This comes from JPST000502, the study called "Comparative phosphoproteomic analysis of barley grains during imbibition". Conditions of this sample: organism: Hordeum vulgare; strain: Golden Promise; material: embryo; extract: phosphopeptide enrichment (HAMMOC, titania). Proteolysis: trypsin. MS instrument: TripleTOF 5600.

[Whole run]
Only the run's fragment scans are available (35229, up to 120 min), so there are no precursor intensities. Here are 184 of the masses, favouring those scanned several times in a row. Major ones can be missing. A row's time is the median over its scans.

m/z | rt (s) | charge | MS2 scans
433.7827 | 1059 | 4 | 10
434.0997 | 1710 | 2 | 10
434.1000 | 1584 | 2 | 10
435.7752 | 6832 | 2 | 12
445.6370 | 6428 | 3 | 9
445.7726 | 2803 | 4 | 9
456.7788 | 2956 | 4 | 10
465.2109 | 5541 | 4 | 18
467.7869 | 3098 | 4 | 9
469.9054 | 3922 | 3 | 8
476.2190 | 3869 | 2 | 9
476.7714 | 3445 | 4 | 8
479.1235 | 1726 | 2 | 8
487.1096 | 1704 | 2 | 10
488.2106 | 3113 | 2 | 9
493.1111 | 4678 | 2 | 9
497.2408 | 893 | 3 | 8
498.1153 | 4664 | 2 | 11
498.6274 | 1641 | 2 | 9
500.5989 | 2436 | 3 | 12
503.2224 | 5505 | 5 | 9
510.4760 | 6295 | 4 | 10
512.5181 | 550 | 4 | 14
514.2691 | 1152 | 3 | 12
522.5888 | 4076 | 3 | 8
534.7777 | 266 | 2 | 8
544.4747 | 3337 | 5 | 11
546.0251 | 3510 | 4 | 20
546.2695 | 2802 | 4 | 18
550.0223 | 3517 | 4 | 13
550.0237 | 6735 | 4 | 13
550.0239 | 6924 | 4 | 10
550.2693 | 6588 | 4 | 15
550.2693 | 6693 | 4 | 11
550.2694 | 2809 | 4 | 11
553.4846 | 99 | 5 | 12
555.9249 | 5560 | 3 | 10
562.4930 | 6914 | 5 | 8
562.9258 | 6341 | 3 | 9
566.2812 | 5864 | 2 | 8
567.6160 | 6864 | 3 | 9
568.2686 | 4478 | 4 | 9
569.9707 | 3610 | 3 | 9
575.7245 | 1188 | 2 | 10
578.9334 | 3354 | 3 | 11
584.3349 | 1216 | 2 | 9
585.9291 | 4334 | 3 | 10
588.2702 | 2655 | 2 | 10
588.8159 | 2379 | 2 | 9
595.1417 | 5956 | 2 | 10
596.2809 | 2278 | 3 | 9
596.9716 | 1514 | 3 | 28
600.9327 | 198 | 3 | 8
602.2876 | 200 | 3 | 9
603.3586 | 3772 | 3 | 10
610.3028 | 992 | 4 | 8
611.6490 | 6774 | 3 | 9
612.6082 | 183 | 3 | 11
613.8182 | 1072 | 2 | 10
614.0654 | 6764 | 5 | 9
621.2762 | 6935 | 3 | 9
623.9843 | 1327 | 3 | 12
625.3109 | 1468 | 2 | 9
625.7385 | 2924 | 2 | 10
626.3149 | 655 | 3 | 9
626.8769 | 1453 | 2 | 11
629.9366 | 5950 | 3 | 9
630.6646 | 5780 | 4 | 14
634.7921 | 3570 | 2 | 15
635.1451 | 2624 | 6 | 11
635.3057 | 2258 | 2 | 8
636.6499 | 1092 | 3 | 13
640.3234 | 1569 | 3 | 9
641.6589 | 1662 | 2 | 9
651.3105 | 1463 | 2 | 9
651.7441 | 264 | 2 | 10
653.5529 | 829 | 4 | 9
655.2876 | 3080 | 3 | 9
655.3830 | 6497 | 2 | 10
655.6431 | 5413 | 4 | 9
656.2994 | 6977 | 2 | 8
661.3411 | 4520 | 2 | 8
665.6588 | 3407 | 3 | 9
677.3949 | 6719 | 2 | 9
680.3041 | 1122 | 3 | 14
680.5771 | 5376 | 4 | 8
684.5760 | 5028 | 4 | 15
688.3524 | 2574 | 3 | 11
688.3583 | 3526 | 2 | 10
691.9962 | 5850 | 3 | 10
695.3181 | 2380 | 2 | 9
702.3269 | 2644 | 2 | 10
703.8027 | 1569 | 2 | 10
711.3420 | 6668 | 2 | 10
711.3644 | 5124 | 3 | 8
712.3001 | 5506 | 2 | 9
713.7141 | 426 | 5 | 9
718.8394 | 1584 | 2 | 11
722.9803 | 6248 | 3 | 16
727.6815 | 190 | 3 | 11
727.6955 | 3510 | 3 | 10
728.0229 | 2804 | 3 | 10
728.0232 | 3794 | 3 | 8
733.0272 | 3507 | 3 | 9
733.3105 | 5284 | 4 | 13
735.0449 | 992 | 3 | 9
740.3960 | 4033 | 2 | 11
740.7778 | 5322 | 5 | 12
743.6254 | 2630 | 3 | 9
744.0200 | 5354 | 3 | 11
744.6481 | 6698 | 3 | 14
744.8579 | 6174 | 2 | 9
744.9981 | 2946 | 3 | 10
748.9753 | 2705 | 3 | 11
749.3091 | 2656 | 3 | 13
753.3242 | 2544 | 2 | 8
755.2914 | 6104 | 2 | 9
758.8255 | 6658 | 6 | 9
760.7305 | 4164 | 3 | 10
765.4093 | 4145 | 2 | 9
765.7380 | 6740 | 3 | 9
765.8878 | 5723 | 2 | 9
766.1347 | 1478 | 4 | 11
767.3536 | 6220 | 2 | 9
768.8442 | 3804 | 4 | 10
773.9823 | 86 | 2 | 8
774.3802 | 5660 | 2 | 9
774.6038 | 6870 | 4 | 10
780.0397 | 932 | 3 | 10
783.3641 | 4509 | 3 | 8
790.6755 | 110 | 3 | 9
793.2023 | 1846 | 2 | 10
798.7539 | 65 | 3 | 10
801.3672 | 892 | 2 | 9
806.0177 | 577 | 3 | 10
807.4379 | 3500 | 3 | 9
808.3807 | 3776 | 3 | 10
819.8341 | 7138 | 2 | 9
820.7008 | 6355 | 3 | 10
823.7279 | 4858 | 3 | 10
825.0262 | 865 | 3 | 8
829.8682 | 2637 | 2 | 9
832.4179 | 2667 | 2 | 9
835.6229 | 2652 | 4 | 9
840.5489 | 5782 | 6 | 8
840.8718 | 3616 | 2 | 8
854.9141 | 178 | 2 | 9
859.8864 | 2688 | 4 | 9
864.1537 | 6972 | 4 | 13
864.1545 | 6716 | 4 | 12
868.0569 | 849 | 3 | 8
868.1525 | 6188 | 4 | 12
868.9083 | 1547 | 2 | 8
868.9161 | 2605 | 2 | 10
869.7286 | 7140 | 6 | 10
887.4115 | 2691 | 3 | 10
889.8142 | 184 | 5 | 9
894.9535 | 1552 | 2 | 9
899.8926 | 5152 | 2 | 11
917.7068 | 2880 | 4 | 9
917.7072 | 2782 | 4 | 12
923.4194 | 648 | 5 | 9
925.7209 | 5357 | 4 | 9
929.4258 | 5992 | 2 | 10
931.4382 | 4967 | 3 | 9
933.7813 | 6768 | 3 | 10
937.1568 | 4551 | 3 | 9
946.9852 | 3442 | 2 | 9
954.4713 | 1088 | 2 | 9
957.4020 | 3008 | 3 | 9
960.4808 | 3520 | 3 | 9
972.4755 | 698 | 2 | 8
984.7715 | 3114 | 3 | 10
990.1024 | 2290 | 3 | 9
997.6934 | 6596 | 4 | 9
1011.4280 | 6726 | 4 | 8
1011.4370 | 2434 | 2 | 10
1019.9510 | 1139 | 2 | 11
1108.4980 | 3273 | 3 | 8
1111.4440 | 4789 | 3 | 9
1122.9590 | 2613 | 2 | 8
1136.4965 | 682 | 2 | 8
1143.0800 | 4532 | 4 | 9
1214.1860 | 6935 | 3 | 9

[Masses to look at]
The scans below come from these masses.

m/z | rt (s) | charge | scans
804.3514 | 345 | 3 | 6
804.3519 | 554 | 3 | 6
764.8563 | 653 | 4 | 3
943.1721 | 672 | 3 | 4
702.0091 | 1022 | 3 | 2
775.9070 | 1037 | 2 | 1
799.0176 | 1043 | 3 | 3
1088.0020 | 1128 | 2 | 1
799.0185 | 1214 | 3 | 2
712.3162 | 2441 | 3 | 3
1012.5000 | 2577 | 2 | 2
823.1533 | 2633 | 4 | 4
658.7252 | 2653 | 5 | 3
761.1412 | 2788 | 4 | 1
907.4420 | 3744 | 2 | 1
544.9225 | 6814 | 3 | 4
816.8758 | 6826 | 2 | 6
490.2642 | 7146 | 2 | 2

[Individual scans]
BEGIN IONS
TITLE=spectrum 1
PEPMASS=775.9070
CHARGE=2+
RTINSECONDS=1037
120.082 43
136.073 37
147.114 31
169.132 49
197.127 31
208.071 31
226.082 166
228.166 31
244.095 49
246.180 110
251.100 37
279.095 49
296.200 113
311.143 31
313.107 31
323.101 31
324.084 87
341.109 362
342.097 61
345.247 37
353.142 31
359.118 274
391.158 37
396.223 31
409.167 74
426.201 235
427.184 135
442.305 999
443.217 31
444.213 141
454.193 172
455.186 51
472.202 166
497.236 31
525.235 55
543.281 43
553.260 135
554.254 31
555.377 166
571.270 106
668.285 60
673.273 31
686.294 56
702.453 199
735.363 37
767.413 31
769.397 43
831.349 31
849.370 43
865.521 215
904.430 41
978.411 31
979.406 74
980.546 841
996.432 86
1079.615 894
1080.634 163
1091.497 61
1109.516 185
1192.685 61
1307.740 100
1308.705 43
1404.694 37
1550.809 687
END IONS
What it could be: {"ENDIVDYFIPVVK": "high, 99%"}
Peak labels: 442.305 = y4 | 1079.615 = y9 | 980.546 = y8 | 1550.809 = precursor | 341.109 = b3-H2O | 359.118 = b3 | 865.521 = y7 | 702.453 = y6 | 1109.516 = b9 | 454.193 = b4-H2O | 472.202 = b4 | 555.377 = y5 | 226.082 = b2-H2O | 553.260 = b5-H2O | 246.180 = y2 | 571.270 = b5 | 1307.740 = y11 | 996.432 = b8 | 979.406 = b8-NH3 | 1091.497 = b9-H2O | 342.097 = b3-NH3 | 1192.685 = y10 | 668.285 = b6-H2O | 686.294 = b6 | 525.235 = int. VDYF | 455.186 = b4-NH3 | 169.132 = int. PV-CO | 244.095 = b2 | 279.095 = int. DY | 120.082 = immonium F | 543.281 = a5 | 849.370 = b7 | 1404.694 = b12 | 136.073 = immonium Y | 345.247 = y3 | 831.349 = b7-H2O | 443.217 = int. DIVD | 554.254 = b5-NH3 | 197.127 = int. PV | 147.114 = y1 | 978.411 = b8-H2O

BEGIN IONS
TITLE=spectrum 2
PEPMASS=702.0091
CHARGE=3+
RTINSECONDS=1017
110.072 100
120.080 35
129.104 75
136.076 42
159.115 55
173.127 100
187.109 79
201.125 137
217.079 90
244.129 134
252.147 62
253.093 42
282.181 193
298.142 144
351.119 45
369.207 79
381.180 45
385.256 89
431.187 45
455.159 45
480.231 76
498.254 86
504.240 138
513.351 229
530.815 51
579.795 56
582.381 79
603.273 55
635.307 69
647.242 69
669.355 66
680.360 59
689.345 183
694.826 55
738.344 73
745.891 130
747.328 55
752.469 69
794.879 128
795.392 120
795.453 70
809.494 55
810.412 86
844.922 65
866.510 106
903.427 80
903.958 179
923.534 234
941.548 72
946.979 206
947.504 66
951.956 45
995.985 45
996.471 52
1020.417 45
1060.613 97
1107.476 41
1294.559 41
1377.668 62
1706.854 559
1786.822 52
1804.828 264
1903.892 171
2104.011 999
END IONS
What it could be: {"LSVSEISDDHGGGAVS(+79.97)PLRK": "high, 99%"}
Peak labels: 2104.011 = precursor | 1706.854 = y17-H3PO4 | 1804.828 = y17 | 923.534 = y10-H3PO4 | 513.351 = y4 | 946.979 = y19-H3PO4++ | 282.181 = b3-H2O | 689.345 = y14-H3PO4++ | 1903.892 = y18 | 201.125 = b2 | 745.891 = y15-H3PO4++ | 794.879 = y15++ | 866.510 = y9-H3PO4 | 173.127 = a2 | 110.072 = immonium H | 1060.613 = y11-H3PO4 | 810.412 = y16-H3PO4++ | 498.254 = b5-H2O | 187.109 = int. SV | 369.207 = b4-H2O | 582.381 = y5-H3PO4 | 129.104 = y1-H2O | 738.344 = y14++ | 635.307 = y18+++ | 752.469 = y7-H3PO4 | 669.355 = precursor-H3PO4+++ | 1377.668 = y14-H3PO4 | 680.360 = y5 | 579.795 = y11++ | 159.115 = int. SV-CO | 694.826 = y13++ | 809.494 = y8-H3PO4 | 1786.822 = y17-H2O | 253.093 = int. DH

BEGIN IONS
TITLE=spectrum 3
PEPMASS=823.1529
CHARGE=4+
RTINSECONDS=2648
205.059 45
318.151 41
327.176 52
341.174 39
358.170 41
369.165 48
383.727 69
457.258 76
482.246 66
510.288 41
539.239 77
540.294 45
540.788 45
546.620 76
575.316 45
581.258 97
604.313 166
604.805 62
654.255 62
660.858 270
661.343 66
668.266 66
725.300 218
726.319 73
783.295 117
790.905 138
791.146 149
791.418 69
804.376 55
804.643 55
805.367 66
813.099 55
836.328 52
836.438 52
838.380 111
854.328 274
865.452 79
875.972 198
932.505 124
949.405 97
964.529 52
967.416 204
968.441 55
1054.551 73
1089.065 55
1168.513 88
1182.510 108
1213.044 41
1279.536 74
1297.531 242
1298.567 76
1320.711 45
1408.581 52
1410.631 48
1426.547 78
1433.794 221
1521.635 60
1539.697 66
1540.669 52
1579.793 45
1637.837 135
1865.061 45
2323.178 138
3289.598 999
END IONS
What it could be: {"KRGDSHLAVDQLLM(+15.99)GLLEDSQIADC(+305.07)LK": "fairly high, 90%"}
Peak labels: 3289.598 = precursor | 854.328 = y5 | 660.858 = b12++ | 1297.531 = y9 | 1433.794 = b13 | 967.416 = y6 | 875.972 = b16++ | 604.313 = b11++ | 2323.178 = b21 | 790.905 = b14++ | 1637.837 = b15 | 932.505 = b17++ | 783.295 = y4 | 1182.510 = y8 | 949.405 = y6-H2O | 865.452 = b8 | 539.239 = y7-H2O++ | 546.620 = b15+++ | 457.258 = b4 | 1279.536 = y9-H2O | 1054.551 = b19++ | 1539.697 = y11 | 668.266 = y3 | 1521.635 = y11-H2O | 1089.065 = b20-H2O++ | 836.438 = b23+++ | 836.328 = y5-H2O | 964.529 = b9 | 1408.581 = y10-H2O | 540.294 = b10++ | 1320.711 = b12 | 318.151 = int. LM(+15.99)G | 341.174 = b6++

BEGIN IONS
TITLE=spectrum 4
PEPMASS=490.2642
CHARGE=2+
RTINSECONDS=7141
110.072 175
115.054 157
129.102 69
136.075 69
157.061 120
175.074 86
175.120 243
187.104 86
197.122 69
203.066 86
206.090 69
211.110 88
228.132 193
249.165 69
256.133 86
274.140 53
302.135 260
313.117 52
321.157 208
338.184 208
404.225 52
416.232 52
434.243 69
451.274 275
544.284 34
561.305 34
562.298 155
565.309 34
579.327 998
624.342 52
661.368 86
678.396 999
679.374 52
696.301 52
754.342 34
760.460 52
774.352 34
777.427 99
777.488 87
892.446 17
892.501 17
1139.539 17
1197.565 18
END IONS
What it could be: {"SDVVQLYR": "high, 99%"}
Peak labels: 678.396 = y5 | 579.327 = y4 | 451.274 = y3 | 302.135 = b3 | 175.120 = y1 | 321.157 = y2-NH3 | 338.184 = y2 | 562.298 = y4-NH3 | 175.074 = a2 | 203.066 = b2 | 661.368 = y5-NH3 | 136.075 = immonium Y | 434.243 = y3-NH3 | 274.140 = a3 | 624.342 = b6-H2O | 892.501 = y7

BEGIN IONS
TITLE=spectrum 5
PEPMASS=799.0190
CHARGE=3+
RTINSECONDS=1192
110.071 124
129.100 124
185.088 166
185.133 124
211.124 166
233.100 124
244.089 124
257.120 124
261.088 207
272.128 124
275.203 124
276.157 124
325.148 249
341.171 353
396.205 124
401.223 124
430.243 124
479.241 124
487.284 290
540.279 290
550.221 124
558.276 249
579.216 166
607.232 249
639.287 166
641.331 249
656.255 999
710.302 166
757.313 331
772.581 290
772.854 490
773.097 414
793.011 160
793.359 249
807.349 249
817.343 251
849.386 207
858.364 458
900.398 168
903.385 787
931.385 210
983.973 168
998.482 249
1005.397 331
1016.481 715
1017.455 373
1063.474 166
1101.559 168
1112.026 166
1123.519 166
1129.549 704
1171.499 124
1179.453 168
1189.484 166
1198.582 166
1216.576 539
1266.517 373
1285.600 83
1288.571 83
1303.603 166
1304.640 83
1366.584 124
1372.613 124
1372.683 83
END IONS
What it could be: {"MEEERVELLSSSM(+15.99)TTPTS(+79.97)SGK": "low, 40%", "MEEERVELLSSSM(+15.99)TTPTSS(+79.97)GK": "low, 40%", "MEEERVELLSSSM(+15.99)TTPT(+79.97)SSGK": "very low, 15%"}
Peak labels, taking the likeliest candidate: 656.255 = y6 | 903.385 = b7 | 1016.481 = b8 | 1129.549 = b9 | 1216.576 = b10 | 858.364 = y8 | 1266.517 = y12 | 757.313 = y7 | 1005.397 = y9 | 261.088 = b2 | 1101.559 = a9 | 1179.453 = y11 | 1123.519 = y20-H2O++ | 1198.582 = b10-H2O | 1303.603 = b11 | 793.011 = precursor-H2O+++ | 233.100 = a2 | 129.100 = y1-H2O | 1285.600 = b11-H2O

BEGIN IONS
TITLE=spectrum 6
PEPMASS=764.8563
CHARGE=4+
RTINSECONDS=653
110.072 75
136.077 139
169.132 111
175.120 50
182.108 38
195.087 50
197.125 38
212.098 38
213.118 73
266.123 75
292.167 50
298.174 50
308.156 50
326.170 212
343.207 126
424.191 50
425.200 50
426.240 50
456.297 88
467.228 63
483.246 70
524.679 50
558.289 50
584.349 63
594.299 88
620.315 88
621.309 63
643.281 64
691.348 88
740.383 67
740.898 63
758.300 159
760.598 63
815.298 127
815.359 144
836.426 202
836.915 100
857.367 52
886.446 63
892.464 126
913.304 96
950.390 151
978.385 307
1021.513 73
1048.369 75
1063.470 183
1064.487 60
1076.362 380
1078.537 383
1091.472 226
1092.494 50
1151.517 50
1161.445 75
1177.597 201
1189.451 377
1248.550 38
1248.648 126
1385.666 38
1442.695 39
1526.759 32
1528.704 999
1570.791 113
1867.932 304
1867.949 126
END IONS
What it could be: {"S(+79.97)RAGSSDDGYLPVTGAGHAVGEGGGHQLPAR": "low, 60%", "SRAGS(+79.97)SDDGYLPVTGAGHAVGEGGGHQLPAR": "very low, 20%", "SRAGSS(+79.97)DDGYLPVTGAGHAVGEGGGHQLPAR": "very low, 20%"}
Peak labels, taking the likeliest candidate: 1528.704 = precursor++ | 1078.537 = y11 | 1076.362 = b10 | 1189.451 = b11 | 978.385 = b10-H3PO4 | 1091.472 = b11-H3PO4 | 836.426 = y18++ | 1177.597 = y12 | 758.300 = b8-H3PO4 | 136.077 = immonium Y | 1248.648 = y13 | 1867.949 = y20 | 343.207 = y3 | 892.464 = y9 | 1570.791 = y17 | 913.304 = b9 | 456.297 = y4 | 110.072 = immonium H | 266.123 = int. HQ | 1048.369 = a10 | 1021.513 = y10 | 643.281 = b7-H3PO4 | 584.349 = y5 | 760.598 = precursor-NH3++++ | 175.120 = y1 | 195.087 = int. GH | 298.174 = int. PVT

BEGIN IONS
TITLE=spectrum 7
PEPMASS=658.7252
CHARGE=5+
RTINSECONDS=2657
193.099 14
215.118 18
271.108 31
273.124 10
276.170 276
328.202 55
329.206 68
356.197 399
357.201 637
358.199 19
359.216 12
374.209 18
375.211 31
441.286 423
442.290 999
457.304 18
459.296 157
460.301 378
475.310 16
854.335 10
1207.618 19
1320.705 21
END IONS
What it could be: {"KRGDSHLAVDQLLM(+15.99)GLLEDSQIADC(+305.07)LK": "very low, 35%"}
Peak labels: 1320.705 = b12 | 1207.618 = b11 | 854.335 = y5

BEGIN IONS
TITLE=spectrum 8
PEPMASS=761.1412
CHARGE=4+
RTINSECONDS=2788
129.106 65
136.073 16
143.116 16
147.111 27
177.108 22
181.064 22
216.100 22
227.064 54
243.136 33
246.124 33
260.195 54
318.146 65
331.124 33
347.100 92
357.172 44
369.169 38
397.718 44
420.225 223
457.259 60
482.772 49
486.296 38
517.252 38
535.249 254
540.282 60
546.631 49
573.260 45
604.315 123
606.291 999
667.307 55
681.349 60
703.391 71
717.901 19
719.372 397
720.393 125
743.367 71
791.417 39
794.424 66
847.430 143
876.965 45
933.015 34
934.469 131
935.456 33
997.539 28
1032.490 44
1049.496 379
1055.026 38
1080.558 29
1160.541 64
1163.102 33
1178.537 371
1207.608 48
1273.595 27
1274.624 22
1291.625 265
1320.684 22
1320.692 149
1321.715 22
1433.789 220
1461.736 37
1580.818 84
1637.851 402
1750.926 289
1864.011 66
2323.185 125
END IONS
Compared with scan 3, the neutral mass is about 248.05 Da lighter. Shared peaks include that scan's b4, b10++, b11++, b12, b13, b15 and b21. Shifted by that mass: that scan's y3 to 420.225, y4 to 535.249, y5 to 606.291, y6 to 719.372, y8 to 934.469.
What it could be: {"KRGDSHLAVDQLLM(+15.99)GLLEDSQIADC(+57.02)LK": "high, 99%"}
Peak labels: 606.291 = y5 | 1637.851 = b15 | 719.372 = y6 | 1049.496 = y9 | 1178.537 = y10 | 1750.926 = b16 | 1291.625 = y11 | 535.249 = y4 | 420.225 = y3 | 1433.789 = b13 | 1320.692 = b12 | 847.430 = y7 | 934.469 = y8 | 2323.185 = b21 | 604.315 = b11++ | 347.100 = int. ADC(+57.02) | 1580.818 = b14 | 1864.011 = b17 | 794.424 = b7 | 318.146 = int. LM(+15.99)G | 1160.541 = y10-H2O | 457.259 = b4 | 540.282 = b10++ | 681.349 = b6 | 260.195 = y2 | 482.772 = b9++ | 1207.608 = b11 | 397.718 = b7++ | 517.252 = y4-H2O | 1461.736 = y13 | 243.136 = int. LE | 331.124 = int. DSQ | 147.111 = y1 | 1273.595 = y11-H2O | 216.100 = int. SQ

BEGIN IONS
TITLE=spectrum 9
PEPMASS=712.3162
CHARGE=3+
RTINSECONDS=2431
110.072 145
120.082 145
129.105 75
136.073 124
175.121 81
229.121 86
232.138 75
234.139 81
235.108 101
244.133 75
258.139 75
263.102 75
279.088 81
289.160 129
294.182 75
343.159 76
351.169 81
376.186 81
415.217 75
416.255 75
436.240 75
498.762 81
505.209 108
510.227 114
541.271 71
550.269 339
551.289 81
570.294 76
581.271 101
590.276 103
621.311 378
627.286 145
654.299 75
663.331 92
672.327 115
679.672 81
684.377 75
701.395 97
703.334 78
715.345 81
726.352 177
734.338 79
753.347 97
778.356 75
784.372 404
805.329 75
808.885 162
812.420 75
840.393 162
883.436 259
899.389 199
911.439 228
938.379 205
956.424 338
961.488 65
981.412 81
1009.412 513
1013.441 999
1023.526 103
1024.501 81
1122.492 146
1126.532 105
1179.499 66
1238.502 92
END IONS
What it could be: {"S(+79.97)AADRGSVGGALGGDYANFGGR": "low, 55%", "SAADRGS(+79.97)VGGALGGDYANFGGR": "low, 40%"}
Peak labels, taking the likeliest candidate: 1013.441 = y10 | 1009.412 = b11 | 784.372 = y7 | 621.311 = y6 | 550.269 = y5 | 956.424 = y9 | 911.439 = b11-H3PO4 | 938.379 = b10 | 899.389 = y8 | 726.352 = b8-H3PO4 | 840.393 = b10-H3PO4 | 1122.492 = b12 | 120.082 = immonium F | 627.286 = b7-H3PO4 | 289.160 = y3 | 505.209 = b11++ | 1126.532 = y11 | 590.276 = y12-H2O++ | 235.108 = int. YA | 981.412 = a11 | 175.121 = y1 | 1024.501 = b12-H3PO4 | 343.159 = int. LGGD | 232.138 = y2 | 541.271 = b13-H3PO4++ | 1179.499 = b13

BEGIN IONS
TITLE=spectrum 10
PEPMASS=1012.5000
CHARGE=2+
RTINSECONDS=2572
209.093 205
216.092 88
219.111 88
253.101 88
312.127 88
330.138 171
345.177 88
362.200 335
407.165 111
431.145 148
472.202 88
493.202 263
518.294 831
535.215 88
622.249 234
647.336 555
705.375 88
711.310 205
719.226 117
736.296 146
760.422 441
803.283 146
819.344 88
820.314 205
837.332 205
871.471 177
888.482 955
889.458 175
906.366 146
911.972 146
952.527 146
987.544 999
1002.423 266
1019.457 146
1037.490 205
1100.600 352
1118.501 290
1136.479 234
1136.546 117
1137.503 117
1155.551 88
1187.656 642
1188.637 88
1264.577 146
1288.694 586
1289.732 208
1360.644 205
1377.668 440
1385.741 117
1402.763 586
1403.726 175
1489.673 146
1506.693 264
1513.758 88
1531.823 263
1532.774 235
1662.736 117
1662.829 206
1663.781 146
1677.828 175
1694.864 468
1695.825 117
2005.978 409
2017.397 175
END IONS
What it could be: {"SNQYENTSLVQIEGVNTK": "high, 99%"}
Peak labels: 987.544 = y9 | 888.482 = y8 | 518.294 = y5 | 1187.656 = y11 | 1288.694 = y12 | 1402.763 = y13 | 647.336 = y6 | 1694.864 = y15 | 760.422 = y7 | 1377.668 = b12 | 362.200 = y3 | 1118.501 = b10-H2O | 1506.693 = b13 | 1531.823 = y14 | 493.202 = b4 | 622.249 = b5 | 1662.829 = b15 | 820.314 = b7-NH3 | 837.332 = b7 | 1360.644 = b12-NH3 | 1677.828 = y15-NH3 | 330.138 = b3 | 906.366 = b8-H2O | 736.296 = b6 | 911.972 = y16++ | 1019.457 = b9-H2O | 1264.577 = b11 | 1489.673 = b13-NH3 | 1385.741 = y13-NH3 | 1513.758 = y14-H2O | 312.127 = b3-H2O | 345.177 = y3-NH3 | 535.215 = int. NQYE

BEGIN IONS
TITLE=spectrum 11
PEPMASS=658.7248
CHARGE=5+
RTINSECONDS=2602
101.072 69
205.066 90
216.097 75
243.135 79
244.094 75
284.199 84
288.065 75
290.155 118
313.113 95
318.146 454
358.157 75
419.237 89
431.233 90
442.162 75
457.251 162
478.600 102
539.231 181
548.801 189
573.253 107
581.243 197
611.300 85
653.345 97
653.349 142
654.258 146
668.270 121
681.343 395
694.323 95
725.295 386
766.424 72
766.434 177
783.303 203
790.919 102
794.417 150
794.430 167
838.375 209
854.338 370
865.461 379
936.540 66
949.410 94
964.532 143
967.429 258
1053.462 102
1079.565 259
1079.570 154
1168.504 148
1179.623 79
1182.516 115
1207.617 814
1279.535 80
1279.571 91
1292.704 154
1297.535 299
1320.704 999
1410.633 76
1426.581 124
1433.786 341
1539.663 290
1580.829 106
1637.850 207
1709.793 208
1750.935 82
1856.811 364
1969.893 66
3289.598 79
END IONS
Same neutral mass as scan 3, at another charge. Recurring here: that scan's b15, y3, y4, y5, y6, y8, y9 and y11.
What it could be: {"KRGDSHLAVDQLLM(+15.99)GLLEDSQIADC(+305.07)LK": "fairly high, 90%"}
Peak labels: 1320.704 = b12 | 1207.617 = b11 | 318.146 = int. LM(+15.99)G | 681.343 = b6 | 865.461 = b8 | 854.338 = y5 | 1856.811 = y14 | 1433.786 = b13 | 1297.535 = y9 | 1539.663 = y11 | 1079.565 = b10 | 967.429 = y6 | 1709.793 = y13 | 1637.850 = b15 | 783.303 = y4 | 539.231 = y7-H2O++ | 766.434 = a7 | 794.430 = b7 | 457.251 = b4 | 1292.704 = a12 | 964.532 = b9 | 653.349 = a6 | 1426.581 = y10 | 668.270 = y3 | 1182.516 = y8 | 1580.829 = b14 | 790.919 = b14++ | 478.600 = b13+++ | 949.410 = y6-H2O | 431.233 = int. LLM(+15.99)G | 205.066 = int. M(+15.99)G | 284.199 = int. LAV | 1750.935 = b16 | 1279.535 = y9-H2O | 3289.598 = precursor | 243.135 = int. LE | 1179.623 = a11 | 216.097 = int. SQ | 244.094 = int. DQ | 101.072 = immonium Q | 1969.893 = y15 | 936.540 = a9

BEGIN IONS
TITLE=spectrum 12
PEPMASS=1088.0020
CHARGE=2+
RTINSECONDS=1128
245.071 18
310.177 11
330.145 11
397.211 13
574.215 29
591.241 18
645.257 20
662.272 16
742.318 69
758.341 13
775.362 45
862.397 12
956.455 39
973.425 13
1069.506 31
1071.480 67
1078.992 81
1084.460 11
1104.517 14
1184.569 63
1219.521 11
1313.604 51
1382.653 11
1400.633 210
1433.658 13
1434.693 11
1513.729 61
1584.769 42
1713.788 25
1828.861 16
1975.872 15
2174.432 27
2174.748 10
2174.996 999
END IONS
What it could be: {"QAFDEAISELDTLSEESYK": "high, 99%"}
Peak labels: 2174.996 = precursor | 1400.633 = y12 | 1078.992 = precursor-H2O++ | 742.318 = y6 | 1071.480 = y9 | 1184.569 = y10 | 1513.729 = y13 | 1313.604 = y11 | 775.362 = b7 | 1584.769 = y14 | 956.455 = y8 | 574.215 = b5-NH3 | 1713.788 = y15 | 645.257 = b6-NH3 | 591.241 = b5 | 1828.861 = y16 | 662.272 = b6 | 1975.872 = y17 | 1104.517 = b10 | 758.341 = b7-NH3 | 397.211 = y3 | 973.425 = b9-H2O | 1433.658 = b13 | 862.397 = b8 | 310.177 = y2 | 330.145 = b3-NH3 | 1382.653 = y12-H2O

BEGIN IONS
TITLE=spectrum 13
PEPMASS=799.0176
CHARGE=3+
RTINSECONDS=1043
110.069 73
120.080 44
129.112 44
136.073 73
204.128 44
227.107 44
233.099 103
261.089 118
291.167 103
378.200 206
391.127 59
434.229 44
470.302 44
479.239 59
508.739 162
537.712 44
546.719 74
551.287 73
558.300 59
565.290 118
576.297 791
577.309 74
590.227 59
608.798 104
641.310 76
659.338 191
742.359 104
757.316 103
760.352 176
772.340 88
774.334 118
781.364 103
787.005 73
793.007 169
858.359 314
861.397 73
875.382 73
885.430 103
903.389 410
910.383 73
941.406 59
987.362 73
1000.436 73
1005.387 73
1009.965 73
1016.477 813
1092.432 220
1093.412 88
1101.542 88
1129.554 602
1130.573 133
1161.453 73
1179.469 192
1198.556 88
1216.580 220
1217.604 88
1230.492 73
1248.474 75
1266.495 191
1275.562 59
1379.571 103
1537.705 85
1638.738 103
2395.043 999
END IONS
What it could be: {"MEEERVELLSSSM(+15.99)TT(+79.97)PTSSGK": "high, 98%"}
Peak labels: 2395.043 = precursor | 1016.477 = b8 | 576.297 = y6 | 1129.554 = b9 | 903.389 = b7 | 858.359 = y8 | 1092.432 = y10 | 1216.580 = b10 | 378.200 = y4 | 1179.469 = y11 | 659.338 = y7-H3PO4 | 1266.495 = y12 | 760.352 = b13-H2O++ | 793.007 = precursor-H2O+++ | 508.739 = b8++ | 774.334 = b6 | 261.089 = b2 | 565.290 = b9++ | 608.798 = b10++ | 233.099 = a2 | 291.167 = y3 | 757.316 = y7 | 1379.571 = y13 | 1638.738 = b14 | 1198.556 = b10-H2O | 1537.705 = b13 | 641.310 = y13-H3PO4++ | 1248.474 = y12-H2O | 546.719 = y10++ | 861.397 = b15-H3PO4++ | 910.383 = b15++ | 1000.436 = b17-H2O++ | 1005.387 = y9 | 1161.453 = y11-H2O | 479.239 = y5 | 590.227 = y11++ | 129.112 = immonium R | 537.712 = y10-H2O++

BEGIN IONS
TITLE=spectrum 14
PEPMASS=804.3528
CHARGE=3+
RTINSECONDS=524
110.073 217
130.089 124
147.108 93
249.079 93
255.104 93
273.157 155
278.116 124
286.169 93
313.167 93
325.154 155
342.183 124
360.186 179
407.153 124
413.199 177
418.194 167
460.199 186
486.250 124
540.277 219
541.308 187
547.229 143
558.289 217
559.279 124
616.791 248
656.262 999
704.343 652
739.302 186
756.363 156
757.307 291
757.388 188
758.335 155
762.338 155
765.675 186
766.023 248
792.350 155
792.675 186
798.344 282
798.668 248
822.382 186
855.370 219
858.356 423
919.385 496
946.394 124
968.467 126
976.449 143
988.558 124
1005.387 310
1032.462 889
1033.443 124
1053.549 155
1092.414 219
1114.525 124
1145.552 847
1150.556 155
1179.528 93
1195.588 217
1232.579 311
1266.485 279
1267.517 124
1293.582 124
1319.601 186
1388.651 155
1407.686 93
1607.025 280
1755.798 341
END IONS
Against scan 13, this peptide measures about 16.01 Da heavier. Shared peaks include scan 13's y7, y8, y9, y10 and y12. Moved by the same mass, divided by the ion's charge: scan 13's b7 to 919.385, b8 to 1032.462, b9 to 1145.552, b10 to 1232.579, b10++ to 616.791.
What it could be: {"M(+15.99)EEERVELLSSSM(+15.99)TTPTSS(+79.97)GK": "medium, 75%", "M(+15.99)EEERVELLSSSM(+15.99)TTPTS(+79.97)SGK": "very low, 20%"}
Peak labels, taking the likeliest candidate: 656.262 = y6 | 1032.462 = b8 | 1145.552 = b9 | 919.385 = b7 | 858.356 = y8 | 1755.798 = b15 | 1232.579 = b10 | 1005.387 = y9 | 757.307 = y7 | 798.344 = precursor-H2O+++ | 1266.485 = y12 | 798.668 = precursor-NH3+++ | 616.791 = b10++ | 1092.414 = y10 | 558.289 = y6-H3PO4 | 460.199 = b7++ | 739.302 = y7-H2O | 1319.601 = b11 | 360.186 = y4-H3PO4 | 273.157 = y3-H3PO4 | 1388.651 = b12-H2O | 968.467 = b8-CH4SO | 130.089 = y1-NH3

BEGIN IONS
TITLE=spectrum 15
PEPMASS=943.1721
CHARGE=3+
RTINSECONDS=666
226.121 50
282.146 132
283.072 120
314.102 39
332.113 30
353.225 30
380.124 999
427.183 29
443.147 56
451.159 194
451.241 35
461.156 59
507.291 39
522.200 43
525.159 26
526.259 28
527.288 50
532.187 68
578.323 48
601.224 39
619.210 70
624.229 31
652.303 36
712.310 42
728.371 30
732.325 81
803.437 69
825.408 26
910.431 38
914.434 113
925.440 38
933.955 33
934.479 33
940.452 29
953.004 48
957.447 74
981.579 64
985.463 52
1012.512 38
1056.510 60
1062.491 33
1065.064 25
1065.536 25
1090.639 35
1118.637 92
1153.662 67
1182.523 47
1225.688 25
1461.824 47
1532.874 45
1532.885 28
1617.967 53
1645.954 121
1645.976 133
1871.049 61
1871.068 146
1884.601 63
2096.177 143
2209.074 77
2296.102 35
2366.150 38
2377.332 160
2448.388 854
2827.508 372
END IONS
What it could be: {"RLSAAQLLQHPFVALPQPQPLAAPPS(+79.97)": "fairly high, 90%"}
Peak labels: 380.124 = y3 | 2448.388 = b23 | 2827.508 = precursor | 451.159 = y4 | 2377.332 = b22 | 1871.068 = b17 | 2096.177 = b19 | 282.146 = y3-H3PO4 | 1645.954 = b15 | 283.072 = y2 | 1118.637 = b10 | 732.325 = y7 | 957.447 = y9 | 1153.662 = b21++ | 981.579 = b9 | 1617.967 = a15 | 226.121 = int. PQ | 1461.824 = b13 | 1532.874 = b14 | 522.200 = y5 | 507.291 = int. PQPLA

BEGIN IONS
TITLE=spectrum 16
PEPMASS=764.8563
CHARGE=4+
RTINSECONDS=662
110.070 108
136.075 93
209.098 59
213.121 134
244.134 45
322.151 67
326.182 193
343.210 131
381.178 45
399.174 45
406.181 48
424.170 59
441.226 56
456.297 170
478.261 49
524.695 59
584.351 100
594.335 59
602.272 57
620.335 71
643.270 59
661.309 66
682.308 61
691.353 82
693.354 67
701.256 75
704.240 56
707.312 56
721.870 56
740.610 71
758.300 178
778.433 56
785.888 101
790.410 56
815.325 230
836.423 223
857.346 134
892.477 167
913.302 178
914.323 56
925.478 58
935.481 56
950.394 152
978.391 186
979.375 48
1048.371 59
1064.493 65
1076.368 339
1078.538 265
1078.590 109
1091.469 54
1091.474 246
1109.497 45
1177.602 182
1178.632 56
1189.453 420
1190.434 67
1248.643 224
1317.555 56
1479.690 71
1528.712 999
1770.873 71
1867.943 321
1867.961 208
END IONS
What it could be: {"S(+79.97)RAGSSDDGYLPVTGAGHAVGEGGGHQLPAR": "low, 40%", "SRAGS(+79.97)SDDGYLPVTGAGHAVGEGGGHQLPAR": "very low, 35%", "SRAGSS(+79.97)DDGYLPVTGAGHAVGEGGGHQLPAR": "very low, 20%"}
Peak labels, taking the likeliest candidate: 1528.712 = precursor++ | 1189.453 = b11 | 1076.368 = b10 | 1078.538 = y11 | 1091.474 = b11-H3PO4 | 815.325 = b9-H3PO4 | 1248.643 = y13 | 836.423 = y18++ | 1867.961 = y20 | 326.182 = y3-NH3 | 978.391 = b10-H3PO4 | 1177.602 = y12 | 758.300 = b8-H3PO4 | 913.302 = b9 | 456.297 = y4 | 892.477 = y9 | 343.210 = y3 | 110.070 = immonium H | 785.888 = y17++ | 584.351 = y5 | 136.075 = immonium Y | 1770.873 = y19 | 693.354 = y14++ | 1048.371 = a10 | 643.270 = b7-H3PO4 | 925.478 = y20-H2O++ | 778.433 = y7 | 441.226 = b5-H3PO4 | 721.870 = y15++

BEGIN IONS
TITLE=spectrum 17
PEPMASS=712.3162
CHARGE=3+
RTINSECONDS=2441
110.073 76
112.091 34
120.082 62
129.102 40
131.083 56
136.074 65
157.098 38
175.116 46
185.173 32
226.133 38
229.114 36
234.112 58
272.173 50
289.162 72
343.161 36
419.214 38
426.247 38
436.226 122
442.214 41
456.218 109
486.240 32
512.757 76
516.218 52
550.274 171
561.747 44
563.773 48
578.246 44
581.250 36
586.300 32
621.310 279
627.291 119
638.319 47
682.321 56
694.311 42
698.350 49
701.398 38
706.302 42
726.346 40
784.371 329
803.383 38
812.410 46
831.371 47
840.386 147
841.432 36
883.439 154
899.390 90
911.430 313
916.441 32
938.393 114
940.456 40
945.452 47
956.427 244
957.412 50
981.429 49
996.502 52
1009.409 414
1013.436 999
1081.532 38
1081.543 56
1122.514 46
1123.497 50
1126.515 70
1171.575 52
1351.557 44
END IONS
What it could be: {"S(+79.97)AADRGSVGGALGGDYANFGGR": "low, 55%", "SAADRGS(+79.97)VGGALGGDYANFGGR": "low, 40%"}
Peak labels, taking the likeliest candidate: 1013.436 = y10 | 1009.409 = b11 | 784.371 = y7 | 911.430 = b11-H3PO4 | 621.310 = y6 | 956.427 = y9 | 550.274 = y5 | 840.386 = b10-H3PO4 | 436.226 = y4 | 627.291 = b7-H3PO4 | 456.218 = b11-H3PO4++ | 899.390 = y8 | 512.757 = b12-H3PO4++ | 289.162 = y3 | 1126.515 = y11 | 136.074 = immonium Y | 120.082 = immonium F | 1081.543 = b13-H3PO4 | 563.773 = y11++ | 175.116 = y1 | 1122.514 = b12 | 561.747 = b12++ | 1351.557 = b15 | 706.302 = precursor-H2O+++ | 129.102 = int. VG-CO | 726.346 = b8-H3PO4 | 940.456 = y20-NH3++ | 157.098 = int. VG | 343.161 = int. LGGD | 581.250 = b13-H2O++

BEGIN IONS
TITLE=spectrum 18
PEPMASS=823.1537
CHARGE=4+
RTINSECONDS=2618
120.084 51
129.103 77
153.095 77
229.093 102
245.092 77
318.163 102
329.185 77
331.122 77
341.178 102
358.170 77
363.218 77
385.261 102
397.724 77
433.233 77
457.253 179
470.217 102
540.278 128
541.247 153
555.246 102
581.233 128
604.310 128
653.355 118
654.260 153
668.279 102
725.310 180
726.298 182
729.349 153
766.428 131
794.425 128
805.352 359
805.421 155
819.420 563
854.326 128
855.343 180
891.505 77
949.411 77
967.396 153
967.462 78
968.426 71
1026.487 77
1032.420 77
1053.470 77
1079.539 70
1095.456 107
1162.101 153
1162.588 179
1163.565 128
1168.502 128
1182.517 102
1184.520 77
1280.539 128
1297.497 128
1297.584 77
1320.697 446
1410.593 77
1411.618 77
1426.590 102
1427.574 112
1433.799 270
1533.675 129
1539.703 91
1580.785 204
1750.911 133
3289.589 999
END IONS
The same neutral mass as scan 11, at another charge and at about the same time. Recurring here: that scan's b7, b12, b13, b16, y3, y5, y8 and y10.
What it could be: {"KRGDSHLAVDQLLM(+15.99)GLLEDSQIADC(+305.07)LK": "fairly high, 85%"}
Peak labels: 3289.589 = precursor | 819.420 = b15++ | 1320.697 = b12 | 1433.799 = b13 | 457.253 = b4 | 1162.101 = b21++ | 1750.911 = b16 | 766.428 = a7 | 540.278 = b10++ | 854.326 = y5 | 604.310 = b11++ | 794.425 = b7 | 1280.539 = y9-NH3 | 341.178 = b6++ | 668.279 = y3 | 1182.517 = y8 | 1426.590 = y10 | 433.233 = b8++ | 129.103 = y1-H2O | 331.122 = int. DSQ | 397.724 = b7++ | 949.411 = y6-H2O | 1079.539 = b10

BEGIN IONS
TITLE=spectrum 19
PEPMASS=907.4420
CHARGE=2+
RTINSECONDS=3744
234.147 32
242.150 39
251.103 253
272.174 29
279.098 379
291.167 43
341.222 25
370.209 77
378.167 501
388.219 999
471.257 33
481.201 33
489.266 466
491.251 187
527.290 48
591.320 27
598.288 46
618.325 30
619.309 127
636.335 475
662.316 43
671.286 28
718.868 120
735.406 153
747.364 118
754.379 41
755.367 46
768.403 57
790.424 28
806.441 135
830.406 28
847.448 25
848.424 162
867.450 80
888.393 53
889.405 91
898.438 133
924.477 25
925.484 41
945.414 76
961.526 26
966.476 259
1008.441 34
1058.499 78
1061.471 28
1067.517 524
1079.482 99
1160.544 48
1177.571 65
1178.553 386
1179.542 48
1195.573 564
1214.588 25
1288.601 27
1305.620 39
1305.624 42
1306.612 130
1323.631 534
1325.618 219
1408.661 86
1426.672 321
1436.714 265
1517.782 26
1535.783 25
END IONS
What it could be: {"DYVLQQTC(+57.02)AVFTPGSK": "high, 99%"}
Peak labels: 388.219 = y4 | 1195.573 = y11 | 1323.631 = y12 | 1067.517 = y10 | 378.167 = b3 | 636.335 = y6 | 489.266 = y5 | 1178.553 = b10 | 279.098 = b2 | 1426.672 = b12 | 1436.714 = y13 | 966.476 = y9 | 251.103 = a2 | 1325.618 = b11 | 491.251 = b4 | 848.424 = b7 | 735.406 = y7 | 806.441 = y8 | 898.438 = precursor-H2O++ | 1306.612 = y12-NH3 | 619.309 = b5 | 718.868 = y13++ | 747.364 = b6 | 1079.482 = b9 | 1408.661 = b12-H2O | 370.209 = y4-H2O | 1177.571 = y11-H2O | 768.403 = y14++ | 1160.544 = b10-H2O | 598.288 = y11++ | 662.316 = y12++ | 291.167 = y3 | 1305.624 = y12-H2O | 242.150 = int. LQ | 1008.441 = b8 | 471.257 = y5-H2O | 234.147 = y2 | 618.325 = y6-H2O | 1061.471 = b9-H2O | 830.406 = b7-H2O | 1517.782 = y14-H2O | 1535.783 = y14

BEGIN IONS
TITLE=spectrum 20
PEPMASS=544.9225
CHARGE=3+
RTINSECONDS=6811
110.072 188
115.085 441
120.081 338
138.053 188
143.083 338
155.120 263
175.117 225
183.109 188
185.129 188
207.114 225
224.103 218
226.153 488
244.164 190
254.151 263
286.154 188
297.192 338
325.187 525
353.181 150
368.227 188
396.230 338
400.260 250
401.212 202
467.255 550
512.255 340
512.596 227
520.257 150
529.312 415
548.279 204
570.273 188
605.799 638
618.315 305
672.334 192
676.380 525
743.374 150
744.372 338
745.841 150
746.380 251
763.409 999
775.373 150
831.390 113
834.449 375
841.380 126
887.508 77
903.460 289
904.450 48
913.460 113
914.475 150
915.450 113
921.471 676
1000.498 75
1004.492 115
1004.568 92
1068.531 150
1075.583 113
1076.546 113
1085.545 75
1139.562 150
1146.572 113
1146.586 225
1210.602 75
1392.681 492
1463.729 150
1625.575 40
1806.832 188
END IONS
What it could be: {"AAS(+79.97)IAAM(+15.99)SASFERPK": "high, 99%"}
Peak labels: 763.409 = y6 | 921.471 = y8 | 605.799 = y11++ | 467.255 = b6-H3PO4 | 325.187 = b4-H3PO4 | 676.380 = y5 | 1392.681 = y13-H3PO4 | 115.085 = a2 | 529.312 = y4 | 834.449 = y7 | 512.255 = precursor-H3PO4+++ | 120.081 = immonium F | 143.083 = b2 | 396.230 = b5-H3PO4 | 903.460 = y8-H2O | 746.380 = y6-NH3 | 400.260 = y3 | 1146.586 = y11-CH4SO | 244.164 = y2 | 185.129 = int. IA | 286.154 = int. ER | 570.273 = y10++ | 745.841 = y13++ | 1068.531 = y9 | 1139.562 = y10 | 1463.729 = y14-H3PO4 | 1210.602 = y11 | 904.450 = y8-NH3

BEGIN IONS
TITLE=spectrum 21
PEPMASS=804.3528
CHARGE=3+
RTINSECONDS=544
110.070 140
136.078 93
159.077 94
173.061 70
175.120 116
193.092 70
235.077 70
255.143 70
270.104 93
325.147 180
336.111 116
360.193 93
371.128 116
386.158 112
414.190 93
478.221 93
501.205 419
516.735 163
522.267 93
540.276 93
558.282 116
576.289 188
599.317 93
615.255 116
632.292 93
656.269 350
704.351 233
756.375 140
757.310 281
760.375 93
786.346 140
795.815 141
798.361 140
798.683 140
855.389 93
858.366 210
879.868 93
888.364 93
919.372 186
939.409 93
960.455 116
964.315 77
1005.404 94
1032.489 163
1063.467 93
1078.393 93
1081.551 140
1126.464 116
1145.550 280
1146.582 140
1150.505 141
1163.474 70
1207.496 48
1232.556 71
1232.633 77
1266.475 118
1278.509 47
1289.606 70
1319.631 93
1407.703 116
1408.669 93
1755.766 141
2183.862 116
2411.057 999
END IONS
Relative to scan 13, the neutral mass is about 16.01 Da heavier. Shared peaks include that scan's y7, y8, y9 and y12. Moved by the same mass, divided by the ion's charge: scan 13's b8++ to 516.735, b9 to 1145.550.
What it could be: {"M(+15.99)EEERVELLSSSM(+15.99)TTPTSS(+79.97)GK": "medium, 75%", "M(+15.99)EEERVELLSSSM(+15.99)TTPTS(+79.97)SGK": "very low, 20%"}
Peak labels, taking the likeliest candidate: 656.269 = y6 | 757.310 = y7 | 1145.550 = b9 | 858.366 = y8 | 919.372 = b7 | 516.735 = b8++ | 1755.766 = b15 | 798.361 = precursor-H2O+++ | 798.683 = precursor-NH3+++ | 1081.551 = b9-CH4SO | 1266.475 = y12 | 558.282 = y6-H3PO4 | 371.128 = y3 | 1005.404 = y9 | 360.193 = y4-H3PO4 | 760.375 = y8-H3PO4 | 1319.631 = b11

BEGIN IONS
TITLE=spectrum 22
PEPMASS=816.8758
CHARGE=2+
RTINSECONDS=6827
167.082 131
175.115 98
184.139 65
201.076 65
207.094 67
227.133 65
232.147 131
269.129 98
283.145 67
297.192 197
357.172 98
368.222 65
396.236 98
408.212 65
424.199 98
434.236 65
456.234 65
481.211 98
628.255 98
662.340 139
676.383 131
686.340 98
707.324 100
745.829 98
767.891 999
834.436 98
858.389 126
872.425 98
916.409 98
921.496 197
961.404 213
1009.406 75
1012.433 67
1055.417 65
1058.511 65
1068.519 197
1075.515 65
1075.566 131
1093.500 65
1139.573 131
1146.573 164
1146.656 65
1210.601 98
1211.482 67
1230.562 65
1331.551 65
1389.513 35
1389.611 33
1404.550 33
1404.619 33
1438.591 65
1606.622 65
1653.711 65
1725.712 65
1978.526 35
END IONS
Same neutral mass as scan 20, in a different charge state and at about the same time. The peaks in common include scan 20's y5, y7, y9, y10, y11 and y13++.
What it could be: {"AAS(+79.97)IAAM(+15.99)SASFERPK": "high, 99%"}
Peak labels: 767.891 = precursor-H3PO4++ | 921.496 = y8 | 1068.519 = y9 | 662.340 = y12++ | 1075.566 = y10-CH4SO | 676.383 = y5 | 1139.573 = y10 | 745.829 = y13++ | 834.436 = y7 | 1210.601 = y11 | 1389.611 = b13

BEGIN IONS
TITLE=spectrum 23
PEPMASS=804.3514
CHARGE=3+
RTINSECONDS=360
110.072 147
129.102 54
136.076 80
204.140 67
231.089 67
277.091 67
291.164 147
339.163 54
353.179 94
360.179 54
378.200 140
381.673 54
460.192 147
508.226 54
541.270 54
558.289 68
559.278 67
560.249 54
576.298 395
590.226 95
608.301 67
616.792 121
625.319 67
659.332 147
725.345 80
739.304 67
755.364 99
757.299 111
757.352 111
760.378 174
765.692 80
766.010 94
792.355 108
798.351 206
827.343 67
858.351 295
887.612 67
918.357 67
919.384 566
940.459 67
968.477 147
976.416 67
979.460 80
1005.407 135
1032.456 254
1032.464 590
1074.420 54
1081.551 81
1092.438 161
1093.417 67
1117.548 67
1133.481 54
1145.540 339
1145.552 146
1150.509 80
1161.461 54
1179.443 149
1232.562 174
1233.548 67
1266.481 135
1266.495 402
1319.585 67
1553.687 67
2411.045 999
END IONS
Compared with scan 13, the neutral mass is about 16.00 Da heavier. The peaks in common include scan 13's y6, y7, y8, y9, y10, y11, y11++ and y12. Shifted by that mass, divided by the ion's charge: that scan's b7 to 919.384, b8 to 1032.464, b9 to 1145.552, b10 to 1232.562, b10++ to 616.792.
What it could be: {"M(+15.99)EEERVELLSSSM(+15.99)TT(+79.97)PTSSGK": "high, 98%"}
Peak labels: 1032.464 = b8 | 919.384 = b7 | 1266.495 = y12 | 576.298 = y6 | 858.351 = y8 | 798.351 = precursor-H2O+++ | 760.378 = y8-H3PO4 | 1232.562 = b10 | 1092.438 = y10 | 1179.443 = y11 | 291.164 = y3 | 460.192 = b7++ | 659.332 = y7-H3PO4 | 1145.552 = b9 | 378.200 = y4 | 1005.407 = y9 | 616.792 = b10++ | 757.299 = y7 | 590.226 = y11++ | 1081.551 = b9-CH4SO | 558.289 = y6-H2O | 559.278 = y6-NH3 | 739.304 = y7-H2O | 1117.548 = a9 | 1553.687 = b13 | 1074.420 = y10-H2O | 129.102 = y1-H2O | 508.226 = b8-NH3++ | 1161.461 = y11-H2O

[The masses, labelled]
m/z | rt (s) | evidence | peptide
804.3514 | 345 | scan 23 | M(+15.99)EEERVELLSSSM(+15.99)TT(+79.97)PTSSGK
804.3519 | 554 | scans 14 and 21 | M(+15.99)EEERVELLSSSM(+15.99)TTPTSS(+79.97)GK (site uncertain)
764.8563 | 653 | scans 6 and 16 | S(+79.97)RAGSSDDGYLPVTGAGHAVGEGGGHQLPAR (site uncertain)
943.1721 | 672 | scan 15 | RLSAAQLLQHPFVALPQPQPLAAPPS(+79.97)
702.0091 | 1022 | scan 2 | LSVSEISDDHGGGAVS(+79.97)PLRK
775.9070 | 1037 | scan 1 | ENDIVDYFIPVVK
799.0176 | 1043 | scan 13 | MEEERVELLSSSM(+15.99)TT(+79.97)PTSSGK
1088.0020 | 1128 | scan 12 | QAFDEAISELDTLSEESYK
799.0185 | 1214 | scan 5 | MEEERVELLSSSM(+15.99)TTPTS(+79.97)SGK (site uncertain)
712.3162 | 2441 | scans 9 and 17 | S(+79.97)AADRGSVGGALGGDYANFGGR (site uncertain)
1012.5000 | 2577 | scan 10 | SNQYENTSLVQIEGVNTK
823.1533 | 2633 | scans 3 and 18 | KRGDSHLAVDQLLM(+15.99)GLLEDSQIADC(+305.07)LK
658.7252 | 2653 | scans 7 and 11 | KRGDSHLAVDQLLM(+15.99)GLLEDSQIADC(+305.07)LK
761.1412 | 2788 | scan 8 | KRGDSHLAVDQLLM(+15.99)GLLEDSQIADC(+57.02)LK
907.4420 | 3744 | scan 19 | DYVLQQTC(+57.02)AVFTPGSK
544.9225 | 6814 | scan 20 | AAS(+79.97)IAAM(+15.99)SASFERPK
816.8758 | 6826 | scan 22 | AAS(+79.97)IAAM(+15.99)SASFERPK
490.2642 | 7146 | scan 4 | SDVVQLYR